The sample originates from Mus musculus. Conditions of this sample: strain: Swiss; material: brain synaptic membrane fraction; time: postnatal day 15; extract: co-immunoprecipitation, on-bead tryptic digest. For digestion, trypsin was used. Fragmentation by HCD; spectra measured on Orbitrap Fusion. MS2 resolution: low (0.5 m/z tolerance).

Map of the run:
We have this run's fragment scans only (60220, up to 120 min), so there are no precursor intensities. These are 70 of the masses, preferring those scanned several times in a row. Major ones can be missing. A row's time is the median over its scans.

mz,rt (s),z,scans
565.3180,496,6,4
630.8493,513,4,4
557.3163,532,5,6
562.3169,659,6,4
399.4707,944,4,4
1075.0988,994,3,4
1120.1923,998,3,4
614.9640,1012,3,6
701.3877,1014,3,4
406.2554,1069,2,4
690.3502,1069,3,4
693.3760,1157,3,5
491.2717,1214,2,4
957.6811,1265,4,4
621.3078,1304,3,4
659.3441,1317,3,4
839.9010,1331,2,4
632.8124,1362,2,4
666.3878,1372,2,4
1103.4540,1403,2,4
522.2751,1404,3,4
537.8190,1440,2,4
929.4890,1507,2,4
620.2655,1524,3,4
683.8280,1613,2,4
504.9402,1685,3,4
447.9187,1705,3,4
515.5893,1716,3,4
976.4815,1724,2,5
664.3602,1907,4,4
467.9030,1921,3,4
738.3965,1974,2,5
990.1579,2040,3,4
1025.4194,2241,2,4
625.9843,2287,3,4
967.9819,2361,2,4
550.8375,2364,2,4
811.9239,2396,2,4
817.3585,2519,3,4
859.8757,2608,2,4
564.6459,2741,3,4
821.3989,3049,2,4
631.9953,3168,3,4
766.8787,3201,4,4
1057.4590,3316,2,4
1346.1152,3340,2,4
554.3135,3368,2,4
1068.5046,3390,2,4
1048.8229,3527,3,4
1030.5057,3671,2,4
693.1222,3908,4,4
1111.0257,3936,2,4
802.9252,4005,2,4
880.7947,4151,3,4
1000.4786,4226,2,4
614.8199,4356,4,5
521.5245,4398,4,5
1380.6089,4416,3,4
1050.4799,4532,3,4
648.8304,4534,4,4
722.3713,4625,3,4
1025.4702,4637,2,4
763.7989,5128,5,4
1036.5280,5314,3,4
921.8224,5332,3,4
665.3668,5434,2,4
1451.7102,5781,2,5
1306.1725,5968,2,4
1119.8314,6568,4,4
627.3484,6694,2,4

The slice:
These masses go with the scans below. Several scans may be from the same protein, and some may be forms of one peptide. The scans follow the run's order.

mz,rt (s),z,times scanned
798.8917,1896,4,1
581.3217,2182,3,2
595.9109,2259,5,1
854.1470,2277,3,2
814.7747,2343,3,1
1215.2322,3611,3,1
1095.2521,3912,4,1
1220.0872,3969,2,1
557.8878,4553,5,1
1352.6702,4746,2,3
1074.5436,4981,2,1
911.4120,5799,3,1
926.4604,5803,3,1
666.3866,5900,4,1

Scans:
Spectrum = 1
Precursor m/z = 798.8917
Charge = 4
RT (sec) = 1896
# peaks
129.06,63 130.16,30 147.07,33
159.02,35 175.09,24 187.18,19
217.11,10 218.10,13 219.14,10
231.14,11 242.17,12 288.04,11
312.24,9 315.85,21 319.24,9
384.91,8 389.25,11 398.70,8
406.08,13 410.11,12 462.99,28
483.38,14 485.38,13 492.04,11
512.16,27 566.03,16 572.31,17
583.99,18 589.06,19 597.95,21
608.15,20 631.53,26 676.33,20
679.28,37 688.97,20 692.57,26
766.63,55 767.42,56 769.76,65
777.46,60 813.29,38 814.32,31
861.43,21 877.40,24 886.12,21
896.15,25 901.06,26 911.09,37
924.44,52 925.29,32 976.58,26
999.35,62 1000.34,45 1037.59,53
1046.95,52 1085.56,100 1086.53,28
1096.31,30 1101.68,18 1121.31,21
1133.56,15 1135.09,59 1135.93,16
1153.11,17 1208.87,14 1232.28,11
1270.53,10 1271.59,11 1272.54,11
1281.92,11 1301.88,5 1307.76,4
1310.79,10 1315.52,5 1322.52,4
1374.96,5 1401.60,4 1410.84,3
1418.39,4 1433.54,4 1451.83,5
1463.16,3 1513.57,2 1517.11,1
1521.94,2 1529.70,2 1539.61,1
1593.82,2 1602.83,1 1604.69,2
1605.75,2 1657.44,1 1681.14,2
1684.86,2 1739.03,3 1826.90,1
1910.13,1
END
Peptide: SSGNERPAQSSDVSHTLESEAVFTQSSVKK (prob. 98%)
What each peak is: 129.06: y1-H2O; 147.07: y1; 175.09: b2; 231.14: y4^2; 389.25: y7^2; 462.99: y8^2; 597.95: y16^3; 676.33: y6; 777.46: y7; 877.40: b17^2; 896.15: y16^2; 924.44: y8; 925.29: y8 M+1; 976.58: b19-H2O^2; 1037.59: y19-H2O^2; 1046.95: y19^2; 1085.56: b21^2; 1101.68: b11; 1133.56: y21^2; 1135.09: b22^2; 1208.87: b23^2; 1281.92: y24^2; 1310.79: y12; 1315.52: b13; 1539.61: b15

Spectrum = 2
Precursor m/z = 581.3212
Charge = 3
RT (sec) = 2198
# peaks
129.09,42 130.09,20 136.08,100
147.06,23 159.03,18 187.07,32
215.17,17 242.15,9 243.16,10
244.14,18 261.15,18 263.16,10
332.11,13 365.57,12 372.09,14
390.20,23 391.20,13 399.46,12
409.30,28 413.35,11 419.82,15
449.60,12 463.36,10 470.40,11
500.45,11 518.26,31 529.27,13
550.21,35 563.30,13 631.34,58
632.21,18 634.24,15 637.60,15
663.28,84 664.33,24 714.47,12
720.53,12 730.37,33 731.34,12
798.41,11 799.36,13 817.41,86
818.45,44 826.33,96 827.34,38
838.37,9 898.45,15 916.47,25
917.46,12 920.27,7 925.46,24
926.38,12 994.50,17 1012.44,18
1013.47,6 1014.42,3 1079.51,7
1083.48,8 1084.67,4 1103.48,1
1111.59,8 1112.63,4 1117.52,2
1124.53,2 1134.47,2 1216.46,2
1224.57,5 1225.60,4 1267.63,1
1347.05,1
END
Peptide: TRYEIYVSVLKEGGK (prob. 99%)
What each peak is: 129.09: y1-H2O; 136.08: immonium Y; 147.06: y1; 187.07: y2-NH3; 243.16: y3-H2O; 244.14: y7^3 or y3-NH3; 261.15: y3; 332.11: b5^2; 365.57: y7^2; 372.09: y4-H2O; 390.20: y4; 409.30: y8^2; 463.36: b7^2; 518.26: y5; 550.21: b4; 631.34: y6; 632.21: y6 M+1; 663.28: b5; 664.33: b5 M+1; 730.37: y7; 731.34: y7 M+1; 798.41: b14^2 or a6; 817.41: y8; 818.45: y8 M+1; 826.33: b6; 827.34: b6 M+1; 898.45: y9-H2O; 916.47: y9; 917.46: y9 M+1; 925.46: b7; 926.38: b7 M+1; 1012.44: b8; 1013.47: b8 M+1; 1079.51: y10; 1083.48: a9; 1111.59: b9; 1112.63: b9 M+1; 1224.57: b10; 1225.60: b10 M+1

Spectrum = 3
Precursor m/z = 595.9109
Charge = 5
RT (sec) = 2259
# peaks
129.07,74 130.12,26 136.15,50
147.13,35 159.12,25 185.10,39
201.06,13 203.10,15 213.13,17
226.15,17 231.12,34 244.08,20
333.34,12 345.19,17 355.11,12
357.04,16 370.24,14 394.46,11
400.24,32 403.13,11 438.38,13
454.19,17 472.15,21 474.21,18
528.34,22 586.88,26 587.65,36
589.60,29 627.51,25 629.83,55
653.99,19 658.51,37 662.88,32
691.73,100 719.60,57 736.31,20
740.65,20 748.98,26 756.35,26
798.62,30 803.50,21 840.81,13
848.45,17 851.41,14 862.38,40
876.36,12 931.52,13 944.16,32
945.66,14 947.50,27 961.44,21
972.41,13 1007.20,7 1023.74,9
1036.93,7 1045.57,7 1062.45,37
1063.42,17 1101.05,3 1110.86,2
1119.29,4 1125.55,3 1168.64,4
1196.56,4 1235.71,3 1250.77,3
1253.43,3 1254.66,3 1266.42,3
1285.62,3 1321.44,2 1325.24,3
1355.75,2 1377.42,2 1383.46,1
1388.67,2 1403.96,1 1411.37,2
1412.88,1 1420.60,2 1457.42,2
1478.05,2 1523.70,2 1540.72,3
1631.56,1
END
Peptide: VLDKDANFSVYQVDKELSTASHKPQR (prob. 99%)
What each peak is: 136.15: immonium Y; 185.10: a2; 213.13: b2; 333.34: y5^2; 400.24: y3; 438.38: b4-H2O; 528.34: y4; 629.83: y16^3; 662.88: y17^3; 691.73: y18^3 or y12^2; 748.98: y13^2; 756.35: b7; 798.62: y14^2; 840.81: y22^3; 862.38: y15^2 or b15^2; 944.16: y16^2; 972.41: b9-H2O; 1036.93: y18^2; 1110.86: y19^2; 1253.43: y11

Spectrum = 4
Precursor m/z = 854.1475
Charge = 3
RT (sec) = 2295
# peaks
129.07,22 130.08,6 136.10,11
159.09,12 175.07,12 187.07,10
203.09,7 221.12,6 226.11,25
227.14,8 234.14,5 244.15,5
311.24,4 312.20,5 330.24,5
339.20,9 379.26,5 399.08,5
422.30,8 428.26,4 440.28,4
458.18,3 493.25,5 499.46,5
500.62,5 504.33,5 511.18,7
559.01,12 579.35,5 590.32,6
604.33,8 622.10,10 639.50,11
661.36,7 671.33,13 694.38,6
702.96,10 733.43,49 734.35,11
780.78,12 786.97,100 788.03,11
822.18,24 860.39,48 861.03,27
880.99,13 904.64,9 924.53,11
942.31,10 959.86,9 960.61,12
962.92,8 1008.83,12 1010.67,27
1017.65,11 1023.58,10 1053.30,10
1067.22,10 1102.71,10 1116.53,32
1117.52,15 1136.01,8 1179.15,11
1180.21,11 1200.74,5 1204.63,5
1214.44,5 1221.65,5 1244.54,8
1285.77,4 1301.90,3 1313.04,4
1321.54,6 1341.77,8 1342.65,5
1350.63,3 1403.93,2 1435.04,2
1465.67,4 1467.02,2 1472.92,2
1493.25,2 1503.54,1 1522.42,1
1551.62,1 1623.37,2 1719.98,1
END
Peptide: MAPGALTAKPPLAPKPGTTVASGVTAR (prob. 99%)
What each peak is: 175.07: y1; 203.09: b2; 330.24: y3-NH3; 339.20: b4-H2O; 559.01: y12^2; 590.32: y6; 661.36: y7; 671.33: y14^2; 786.97: y25^3; 860.39: y18^2; 924.53: y19^2; 959.86: y20^2; 1010.67: y21^2; 1017.65: b11-H2O; 1067.22: y22^2; 1102.71: y23^2; 1116.53: y12; 1117.52: y12 M+1; 1244.54: y13; 1341.77: y14; 1342.65: y14 M+1; 1719.98: y18

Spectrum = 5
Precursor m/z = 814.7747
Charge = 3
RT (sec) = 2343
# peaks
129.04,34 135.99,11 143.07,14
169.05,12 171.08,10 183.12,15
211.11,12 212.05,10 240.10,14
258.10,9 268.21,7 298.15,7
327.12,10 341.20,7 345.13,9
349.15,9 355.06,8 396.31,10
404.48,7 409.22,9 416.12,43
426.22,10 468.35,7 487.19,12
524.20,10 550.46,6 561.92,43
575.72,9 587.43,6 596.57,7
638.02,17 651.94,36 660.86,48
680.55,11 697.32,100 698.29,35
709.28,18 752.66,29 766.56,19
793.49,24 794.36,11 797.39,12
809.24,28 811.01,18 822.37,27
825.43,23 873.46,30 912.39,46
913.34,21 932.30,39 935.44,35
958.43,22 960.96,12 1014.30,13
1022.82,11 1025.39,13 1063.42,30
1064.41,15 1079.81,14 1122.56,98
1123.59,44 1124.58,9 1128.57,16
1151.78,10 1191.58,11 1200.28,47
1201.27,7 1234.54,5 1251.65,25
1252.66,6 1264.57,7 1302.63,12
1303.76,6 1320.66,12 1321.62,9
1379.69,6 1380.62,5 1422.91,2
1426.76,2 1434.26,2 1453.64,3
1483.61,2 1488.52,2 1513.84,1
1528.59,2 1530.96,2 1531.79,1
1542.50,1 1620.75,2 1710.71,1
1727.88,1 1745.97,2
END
Peptide: GLSEHNALLQKEPLSQPLAPGSR (prob. 99%)
What each peak is: 143.07: a2; 171.08: b2; 240.10: b3-H2O; 258.10: b3; 349.15: y7^2; 355.06: b7^2; 416.12: y4; 468.35: b9^2; 487.19: y5; 524.20: b5; 561.92: y11^2; 587.43: b11-H2O^2; 660.86: b12^2; 697.32: y7; 698.29: y7 M+1; 709.28: b7 or b13^2; 811.01: y15^2; 822.37: b8; 825.43: y8; 873.46: b16^2; 912.39: y9; 913.34: y9 M+1; 935.44: b9; 1014.30: b19^2; 1025.39: y10; 1063.42: b10; 1064.41: b10 M+1; 1122.56: y11; 1123.59: y11 M+1; 1191.58: b11; 1234.54: y12-NH3; 1251.65: y12; 1252.66: y12 M+1; 1302.63: b12-H2O; 1303.76: b12-H2O M+1; 1320.66: b12; 1321.62: b12 M+1; 1379.69: y13; 1380.62: y13 M+1; 1727.88: b16-H2O; 1745.97: b16

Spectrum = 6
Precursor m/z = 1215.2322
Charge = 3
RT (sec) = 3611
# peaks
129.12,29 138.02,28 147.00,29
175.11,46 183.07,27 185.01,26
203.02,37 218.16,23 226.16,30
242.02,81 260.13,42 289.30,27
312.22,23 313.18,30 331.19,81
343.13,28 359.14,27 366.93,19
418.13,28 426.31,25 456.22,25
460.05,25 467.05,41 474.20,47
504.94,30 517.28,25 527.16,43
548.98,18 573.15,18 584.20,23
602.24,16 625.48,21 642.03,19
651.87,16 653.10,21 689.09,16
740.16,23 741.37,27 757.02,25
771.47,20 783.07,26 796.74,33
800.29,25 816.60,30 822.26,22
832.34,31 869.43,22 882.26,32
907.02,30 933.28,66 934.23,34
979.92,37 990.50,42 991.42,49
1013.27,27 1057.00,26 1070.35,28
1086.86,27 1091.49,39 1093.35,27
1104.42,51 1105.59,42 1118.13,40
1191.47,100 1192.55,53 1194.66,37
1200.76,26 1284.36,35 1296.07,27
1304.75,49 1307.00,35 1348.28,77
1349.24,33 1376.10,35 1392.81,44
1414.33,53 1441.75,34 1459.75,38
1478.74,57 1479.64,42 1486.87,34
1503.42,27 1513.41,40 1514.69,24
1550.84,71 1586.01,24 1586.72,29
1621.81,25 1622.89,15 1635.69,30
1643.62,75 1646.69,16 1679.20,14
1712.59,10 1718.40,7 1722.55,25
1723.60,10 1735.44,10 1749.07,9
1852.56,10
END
Peptide: TTGVDAGSEMGSTDILEKETTESLSNGTNSNVEAAK (prob. 99%)
What each peak is: 129.12: y1-H2O; 147.00: y1; 175.11: a2; 185.01: b2-H2O; 203.02: b2; 218.16: y2; 260.13: b3; 289.30: y3; 359.14: b4; 418.13: y4; 456.22: b5-H2O; 474.20: b5; 517.28: y5; 584.20: b7-H2O; 602.24: b7; 653.10: y13^2; 689.09: b8; 741.37: y21^3; 800.29: b9-H2O; 832.34: y8; 933.28: y9; 934.23: y9 M+1; 990.50: y10; 1093.35: b12; 1104.42: y11; 1105.59: y11 M+1; 1191.47: y12; 1192.55: y12 M+1; 1194.66: b13; 1304.75: y13; 1348.28: y26^2; 1586.01: y31^2; 1621.81: y16; 1622.89: y16 M+1; 1643.62: y32^2; 1646.69: b17-H2O; 1722.55: y17; 1723.60: y17 M+1

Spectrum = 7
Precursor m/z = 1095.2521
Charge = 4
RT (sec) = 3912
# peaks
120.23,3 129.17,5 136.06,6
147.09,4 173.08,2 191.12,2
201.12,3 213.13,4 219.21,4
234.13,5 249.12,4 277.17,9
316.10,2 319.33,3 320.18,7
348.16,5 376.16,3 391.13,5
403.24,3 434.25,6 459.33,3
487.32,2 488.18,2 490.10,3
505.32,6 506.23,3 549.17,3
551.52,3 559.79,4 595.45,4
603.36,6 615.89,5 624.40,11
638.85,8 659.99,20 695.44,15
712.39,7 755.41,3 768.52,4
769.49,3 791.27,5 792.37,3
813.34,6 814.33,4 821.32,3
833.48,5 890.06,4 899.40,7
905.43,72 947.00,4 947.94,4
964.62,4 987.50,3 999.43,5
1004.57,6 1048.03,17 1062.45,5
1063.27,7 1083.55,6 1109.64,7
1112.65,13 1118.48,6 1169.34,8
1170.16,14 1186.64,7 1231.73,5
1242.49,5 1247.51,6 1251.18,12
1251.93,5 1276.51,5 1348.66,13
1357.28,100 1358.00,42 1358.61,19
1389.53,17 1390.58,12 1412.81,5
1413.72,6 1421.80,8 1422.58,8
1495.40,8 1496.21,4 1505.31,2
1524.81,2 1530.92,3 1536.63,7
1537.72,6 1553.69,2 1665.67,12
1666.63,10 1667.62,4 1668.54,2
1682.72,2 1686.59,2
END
Peptide: LSSDLTRETDEAAFEPDYNESDSESNVSVKEEEAVASISK (prob. 99%)
What each peak is: 120.23: immonium F; 129.17: y1-H2O; 136.06: immonium Y; 147.09: y1; 173.08: a2; 201.12: b2; 234.13: y2; 403.24: b4; 434.25: y4; 487.32: y5-H2O; 505.32: y5; 506.23: y5 M+1; 624.40: b11^2; 659.99: b12^2; 695.44: b13^2; 755.41: b7-H2O; 905.43: y25^3; 1048.03: y20^2; 1062.45: y10; 1112.65: y21^2; 1118.48: b10; 1169.34: y22^2; 1247.51: b11; 1251.18: y23^2; 1357.28: y25^2; 1358.61: y13-H2O or y37-H2O^3; 1389.53: b13; 1390.58: b13 M+1; 1421.80: y26^2; 1495.40: y27^2; 1530.92: y28^2; 1665.67: b15; 1666.63: b15 M+1

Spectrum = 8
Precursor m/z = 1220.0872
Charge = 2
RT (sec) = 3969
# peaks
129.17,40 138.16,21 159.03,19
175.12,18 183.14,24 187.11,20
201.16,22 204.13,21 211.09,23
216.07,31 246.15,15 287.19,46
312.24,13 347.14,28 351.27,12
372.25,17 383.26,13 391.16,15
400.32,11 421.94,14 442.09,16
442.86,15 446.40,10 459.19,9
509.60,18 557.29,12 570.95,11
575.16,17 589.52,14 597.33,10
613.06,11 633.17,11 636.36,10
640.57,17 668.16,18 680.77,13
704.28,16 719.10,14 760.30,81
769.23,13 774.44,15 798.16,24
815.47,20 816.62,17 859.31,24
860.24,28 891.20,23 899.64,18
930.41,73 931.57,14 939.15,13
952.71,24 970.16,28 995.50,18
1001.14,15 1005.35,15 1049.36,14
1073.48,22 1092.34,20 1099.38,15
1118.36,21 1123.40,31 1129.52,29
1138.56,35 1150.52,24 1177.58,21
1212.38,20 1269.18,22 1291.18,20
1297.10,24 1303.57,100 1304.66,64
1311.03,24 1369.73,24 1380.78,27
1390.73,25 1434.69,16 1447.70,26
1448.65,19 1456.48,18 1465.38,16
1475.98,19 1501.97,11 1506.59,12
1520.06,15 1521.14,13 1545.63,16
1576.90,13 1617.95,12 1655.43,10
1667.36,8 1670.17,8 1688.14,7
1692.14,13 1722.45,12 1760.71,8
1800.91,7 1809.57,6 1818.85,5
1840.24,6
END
Peptide: SQALSSSSDEGSPYLAVGGALDATR (prob. 99%)
What each peak is: 175.12: y1; 216.07: b2; 287.19: b3; 347.14: y3; 372.25: a4; 459.19: a5; 557.29: y5-H2O or b6-NH3; 575.16: y5; 633.17: a7; 760.30: y8; 859.31: y9; 930.41: y10; 931.57: y10 M+1; 1049.36: b11; 1118.36: b12-H2O; 1303.57: y13; 1304.66: y13 M+1; 1390.73: y14; 1447.70: y15; 1448.65: y15 M+1; 1760.71: y18-H2O

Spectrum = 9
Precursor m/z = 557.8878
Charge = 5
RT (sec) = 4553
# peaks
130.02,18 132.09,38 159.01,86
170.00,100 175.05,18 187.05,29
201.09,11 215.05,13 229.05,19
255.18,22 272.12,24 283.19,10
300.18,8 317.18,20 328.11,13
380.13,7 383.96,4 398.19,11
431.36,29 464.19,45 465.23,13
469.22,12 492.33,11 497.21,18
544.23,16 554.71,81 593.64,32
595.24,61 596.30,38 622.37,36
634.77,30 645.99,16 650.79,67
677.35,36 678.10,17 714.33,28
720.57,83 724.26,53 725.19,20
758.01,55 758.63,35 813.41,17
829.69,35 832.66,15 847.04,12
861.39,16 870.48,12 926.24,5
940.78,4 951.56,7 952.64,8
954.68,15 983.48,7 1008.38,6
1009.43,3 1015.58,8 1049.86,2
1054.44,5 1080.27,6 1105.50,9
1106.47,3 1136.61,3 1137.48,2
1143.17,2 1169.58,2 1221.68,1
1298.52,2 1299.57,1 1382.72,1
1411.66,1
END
Peptide: WLDVIEKDLHRQFPFHEMFAAR (prob. 99%)
What each peak is: 159.01: immonium W; 175.05: y1; 229.05: y2-NH3; 272.12: a2; 300.18: b2; 317.18: y3; 431.36: y7^2; 464.19: y4; 465.23: y4 M+1; 469.22: b11^3; 593.64: b14^3; 595.24: y5; 634.77: y15^3; 677.35: y16^3; 720.57: y17^3; 724.26: y6; 725.19: y6 M+1; 758.01: y18^3; 829.69: y20^3; 861.39: y7; 951.56: y15^2; 1008.38: y8; 1009.43: y8 M+1; 1015.58: y16^2; 1080.27: y17^2; 1105.50: y9; 1106.47: y9 M+1; 1136.61: y18^2

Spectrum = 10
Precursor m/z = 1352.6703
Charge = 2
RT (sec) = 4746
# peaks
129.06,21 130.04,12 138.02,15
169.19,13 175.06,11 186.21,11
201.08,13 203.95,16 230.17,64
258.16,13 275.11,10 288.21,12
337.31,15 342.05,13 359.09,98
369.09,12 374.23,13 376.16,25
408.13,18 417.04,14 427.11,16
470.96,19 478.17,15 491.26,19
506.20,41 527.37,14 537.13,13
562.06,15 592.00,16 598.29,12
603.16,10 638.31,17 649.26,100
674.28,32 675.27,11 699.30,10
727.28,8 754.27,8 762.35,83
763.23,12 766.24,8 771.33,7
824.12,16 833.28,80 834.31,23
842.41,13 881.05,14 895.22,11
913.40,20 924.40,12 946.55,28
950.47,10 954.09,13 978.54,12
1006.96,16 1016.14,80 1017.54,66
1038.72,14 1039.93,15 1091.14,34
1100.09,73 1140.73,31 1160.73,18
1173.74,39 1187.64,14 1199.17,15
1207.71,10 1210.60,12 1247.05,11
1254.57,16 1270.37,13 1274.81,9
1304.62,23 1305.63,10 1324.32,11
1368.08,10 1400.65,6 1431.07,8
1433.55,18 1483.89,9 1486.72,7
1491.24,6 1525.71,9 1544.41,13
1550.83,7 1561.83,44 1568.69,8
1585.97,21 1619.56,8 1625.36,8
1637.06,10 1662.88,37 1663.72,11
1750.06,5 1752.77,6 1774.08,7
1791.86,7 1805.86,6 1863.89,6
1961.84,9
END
Peptide: TQEFPAPAAETGAETSVALALGTDTQK (prob. 99%)
What each peak is: 129.06: y1-H2O; 230.17: b2; 258.16: y2-NH3; 275.11: y2; 342.05: b3-NH3; 359.09: b3; 376.16: y3; 478.17: a4; 491.26: y4; 506.20: b4; 603.16: b5; 649.26: y6; 674.28: b6; 675.27: b6 M+1; 754.27: b7-NH3; 762.35: y7; 763.23: y7 M+1; 771.33: b7; 833.28: y8; 834.31: y8 M+1; 842.41: b8; 913.40: b9; 946.55: y9; 1016.14: y21^2; 1017.54: y10; 1091.14: y23-H2O^2; 1100.09: y23^2; 1173.74: y24^2; 1254.57: b13-NH3; 1304.62: y13; 1305.63: y13 M+1; 1400.65: b14; 1486.72: y15-H2O; 1561.83: y16; 1662.88: y17; 1663.72: y17 M+1; 1791.86: y18

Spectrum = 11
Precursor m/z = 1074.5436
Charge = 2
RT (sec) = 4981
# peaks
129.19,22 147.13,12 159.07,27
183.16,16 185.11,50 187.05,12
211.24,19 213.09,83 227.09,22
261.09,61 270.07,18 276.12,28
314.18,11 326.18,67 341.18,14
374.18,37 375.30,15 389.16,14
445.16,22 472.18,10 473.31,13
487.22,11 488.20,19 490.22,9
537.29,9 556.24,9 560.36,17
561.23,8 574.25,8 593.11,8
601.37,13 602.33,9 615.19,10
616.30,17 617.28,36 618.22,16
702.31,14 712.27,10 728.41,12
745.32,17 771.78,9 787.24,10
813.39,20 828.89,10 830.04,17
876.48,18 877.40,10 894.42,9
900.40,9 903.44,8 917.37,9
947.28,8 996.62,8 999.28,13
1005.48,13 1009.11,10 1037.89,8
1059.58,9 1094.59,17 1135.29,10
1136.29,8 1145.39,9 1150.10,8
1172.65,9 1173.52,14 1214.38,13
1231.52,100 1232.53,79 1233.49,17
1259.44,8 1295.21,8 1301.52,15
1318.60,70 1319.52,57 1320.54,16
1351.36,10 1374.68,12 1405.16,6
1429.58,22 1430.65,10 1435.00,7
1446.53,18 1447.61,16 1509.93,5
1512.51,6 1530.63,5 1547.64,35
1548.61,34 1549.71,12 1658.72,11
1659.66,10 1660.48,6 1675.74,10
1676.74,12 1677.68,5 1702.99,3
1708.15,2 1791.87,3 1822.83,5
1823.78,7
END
Peptide: VLLFQTQSPEEMQGWINK (prob. 99%)
What each peak is: 147.13: y1; 159.07: immonium W; 185.11: a2; 213.09: b2; 261.09: y2; 326.18: b3; 374.18: y3; 445.16: a4; 473.31: b4; 560.36: y4; 561.23: y4 M+1; 601.37: b5; 616.30: y10^2; 617.28: y5; 618.22: y5 M+1; 702.31: b6; 745.32: y6; 813.39: b7-NH3; 876.48: y7; 877.40: y7 M+1; 900.40: b8-NH3; 917.37: b8; 1005.48: y8; 1231.52: y10; 1232.53: y10 M+1; 1301.52: y11-NH3; 1318.60: y11; 1319.52: y11 M+1; 1429.58: y12-NH3; 1430.65: y12-NH3 M+1; 1446.53: y12; 1447.61: y12 M+1; 1530.63: y13-NH3; 1547.64: y13; 1548.61: y13 M+1; 1658.72: y14-NH3; 1659.66: y14-NH3 M+1; 1675.74: y14; 1676.74: y14 M+1; 1822.83: y15; 1823.78: y15 M+1

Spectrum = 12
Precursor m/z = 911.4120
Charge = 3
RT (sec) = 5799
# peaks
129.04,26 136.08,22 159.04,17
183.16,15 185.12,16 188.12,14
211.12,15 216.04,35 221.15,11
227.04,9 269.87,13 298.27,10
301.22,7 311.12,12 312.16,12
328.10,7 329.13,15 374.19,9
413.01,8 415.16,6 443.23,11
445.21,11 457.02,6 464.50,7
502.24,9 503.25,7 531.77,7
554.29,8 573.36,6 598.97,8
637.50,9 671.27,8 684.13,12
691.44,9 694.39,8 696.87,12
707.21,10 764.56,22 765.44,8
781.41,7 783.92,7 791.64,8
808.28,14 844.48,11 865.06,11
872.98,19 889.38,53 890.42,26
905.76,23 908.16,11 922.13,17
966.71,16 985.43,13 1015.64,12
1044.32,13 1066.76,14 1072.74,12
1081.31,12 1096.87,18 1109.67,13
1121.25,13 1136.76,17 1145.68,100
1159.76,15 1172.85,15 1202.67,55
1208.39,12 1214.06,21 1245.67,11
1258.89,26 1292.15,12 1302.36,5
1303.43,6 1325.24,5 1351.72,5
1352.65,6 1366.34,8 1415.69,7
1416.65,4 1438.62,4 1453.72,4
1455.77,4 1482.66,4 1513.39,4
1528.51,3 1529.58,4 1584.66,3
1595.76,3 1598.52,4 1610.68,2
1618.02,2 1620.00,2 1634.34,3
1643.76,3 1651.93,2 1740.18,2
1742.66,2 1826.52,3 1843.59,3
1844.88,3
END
Peptide: QSEPNSM[Oxidation]DKNGQVVSPQSAPACAENK (prob. 65%)
What each peak is: 188.12: a2; 216.04: b2; 328.10: b3-NH3; 443.23: y4-H2O; 922.13: b17^2; 1136.76: b22^2; 1145.68: y22^2; 1202.67: y12; 1618.02: b15

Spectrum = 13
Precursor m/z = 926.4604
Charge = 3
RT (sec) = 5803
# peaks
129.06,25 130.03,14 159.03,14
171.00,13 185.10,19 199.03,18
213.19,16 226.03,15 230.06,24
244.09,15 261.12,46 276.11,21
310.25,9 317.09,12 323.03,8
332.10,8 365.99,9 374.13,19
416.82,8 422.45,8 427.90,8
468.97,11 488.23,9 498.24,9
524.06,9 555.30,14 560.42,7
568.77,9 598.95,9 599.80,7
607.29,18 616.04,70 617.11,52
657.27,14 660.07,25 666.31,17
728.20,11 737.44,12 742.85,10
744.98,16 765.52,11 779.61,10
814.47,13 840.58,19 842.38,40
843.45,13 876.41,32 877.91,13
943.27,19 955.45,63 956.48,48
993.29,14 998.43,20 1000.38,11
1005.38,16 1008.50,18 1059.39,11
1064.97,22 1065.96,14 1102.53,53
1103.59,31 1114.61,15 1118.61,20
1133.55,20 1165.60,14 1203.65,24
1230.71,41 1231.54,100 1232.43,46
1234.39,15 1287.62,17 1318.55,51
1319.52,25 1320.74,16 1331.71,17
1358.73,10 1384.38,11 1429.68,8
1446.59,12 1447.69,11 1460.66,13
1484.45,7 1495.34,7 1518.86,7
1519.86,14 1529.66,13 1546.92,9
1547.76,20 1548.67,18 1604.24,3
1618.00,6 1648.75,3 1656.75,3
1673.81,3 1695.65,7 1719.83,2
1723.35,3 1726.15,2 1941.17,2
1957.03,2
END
Relative to scan 11, the neutral mass is about 629.29 Da heavier. Recurring here: scan 11's y3, y4, y7, y8, y10, y11, y12 and y13. Moved by the same mass: scan 11's b2 to 842.38 (b7 here), b3 to 955.45 (b8 here), b4 to 1102.53 (b9 here), b5 to 1230.71 (b10 here), b6 to 1331.71 (b11 here).
Peptide: TADWRVLLFQTQSPEEMQGWINK (prob. 99%)
What each peak is: 129.06: y1-H2O; 159.03: immonium W; 244.09: y2-NH3; 261.12: y2; 374.13: y3; 560.42: y4; 616.04: b10^2; 657.27: b11-H2O^2; 660.07: y11^2; 666.31: b11^2; 842.38: b7; 843.45: b7 M+1; 876.41: y7; 877.91: b15-H2O^2; 955.45: b8; 956.48: b8 M+1; 1005.38: y8; 1102.53: b9; 1103.59: b9 M+1; 1230.71: b10; 1231.54: y10; 1232.43: y10 M+1; 1318.55: y11; 1319.52: y11 M+1; 1331.71: b11; 1446.59: y12; 1447.69: y12 M+1; 1529.66: y13-H2O or b13-NH3; 1547.76: y13; 1548.67: y13 M+1

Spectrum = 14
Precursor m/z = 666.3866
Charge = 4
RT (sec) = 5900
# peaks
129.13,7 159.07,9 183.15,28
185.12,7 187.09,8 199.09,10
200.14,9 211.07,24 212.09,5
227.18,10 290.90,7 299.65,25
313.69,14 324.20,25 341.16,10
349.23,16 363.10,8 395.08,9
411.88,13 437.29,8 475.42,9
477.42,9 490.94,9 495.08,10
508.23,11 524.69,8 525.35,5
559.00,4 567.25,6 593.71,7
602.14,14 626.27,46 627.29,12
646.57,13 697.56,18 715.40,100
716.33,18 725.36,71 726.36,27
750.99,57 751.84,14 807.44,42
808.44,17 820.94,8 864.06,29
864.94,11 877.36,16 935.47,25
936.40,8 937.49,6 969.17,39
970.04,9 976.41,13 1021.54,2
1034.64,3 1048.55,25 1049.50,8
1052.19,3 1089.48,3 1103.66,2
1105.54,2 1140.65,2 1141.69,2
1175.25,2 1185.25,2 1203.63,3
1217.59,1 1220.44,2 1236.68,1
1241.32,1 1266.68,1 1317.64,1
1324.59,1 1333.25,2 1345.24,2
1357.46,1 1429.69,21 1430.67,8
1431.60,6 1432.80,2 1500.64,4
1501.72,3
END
Peptide: ELRNLVPLLLAPENLVEKEISGSK selected as M+1 (prob. 99%)
What each peak is: 129.13: y1-H2O; 313.69: b5^2; 363.10: b6^2; 411.88: b7^2; 477.42: y13^3; 495.08: b4-H2O or y14-H2O^3; 524.69: b9^2; 602.14: y6-H2O or y11^2; 626.27: b5; 627.29: b5 M+1; 646.57: y18^3; 715.40: y13^2; 725.36: b6; 726.36: b6 M+1; 750.99: y14^2; 807.44: y15^2; 864.06: y16^2; 877.36: y8; 935.47: b8; 936.40: b8 M+1; 969.17: y18^2; 976.41: y9; 1021.54: b18^2; 1048.55: b9; 1049.50: b9 M+1; 1089.48: y10; 1203.63: y11; 1429.69: y13; 1430.67: y13 M+1; 1500.64: y14; 1501.72: y14 M+1

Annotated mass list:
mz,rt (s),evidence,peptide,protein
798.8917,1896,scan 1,SSGNERPAQSSDVSHTLESEAVFTQSSVKK,Lpin2
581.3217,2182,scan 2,TRYEIYVSVLKEGGK,Psd3
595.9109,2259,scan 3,VLDKDANFSVYQVDKELSTASHKPQR,Psd3
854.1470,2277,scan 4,MAPGALTAKPPLAPKPGTTVASGVTAR,Tbc1d10b
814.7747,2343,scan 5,GLSEHNALLQKEPLSQPLAPGSR,Cacna1b
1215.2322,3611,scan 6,TTGVDAGSEMGSTDILEKETTESLSNGTNSNVEAAK,Psd3
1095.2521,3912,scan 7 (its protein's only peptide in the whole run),LSSDLTRETDEAAFEPDYNESDSESNVSVKEEEAVASISK,Rbbp6 (rests on one peptide)
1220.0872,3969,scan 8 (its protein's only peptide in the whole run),SQALSSSSDEGSPYLAVGGALDATR,Gas2l1 (rests on one peptide)
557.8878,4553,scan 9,WLDVIEKDLHRQFPFHEMFAAR,Tbc1d10b
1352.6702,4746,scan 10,TQEFPAPAAETGAETSVALALGTDTQK,Tbc1d10b
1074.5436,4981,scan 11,VLLFQTQSPEEMQGWINK,Psd3
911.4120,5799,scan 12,QSEPNSM[Oxidation]DKNGQVVSPQSAPACAENK (uncertain),"Slc4a10, if the peptide is right"
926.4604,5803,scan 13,TADWRVLLFQTQSPEEMQGWINK,Psd3
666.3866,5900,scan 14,ELRNLVPLLLAPENLVEKEISGSK selected as M+1,Atl2

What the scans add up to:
- Scans 2, 3, 6, 11 and 13: 5 peptides of PH and SEC7 domain-containing protein 3 (Psd3, Q2PFD7). These scans cover residues 151-176, 540-575, 859-881 and 968-982 of its 1037 residues.
- Scans 4, 9 and 10: 3 peptides of TBC1 domain family member 10B (Tbc1d10b, Q8BHL3). These scans cover residues 96-122, 144-170 and 385-406 of its 798 residues.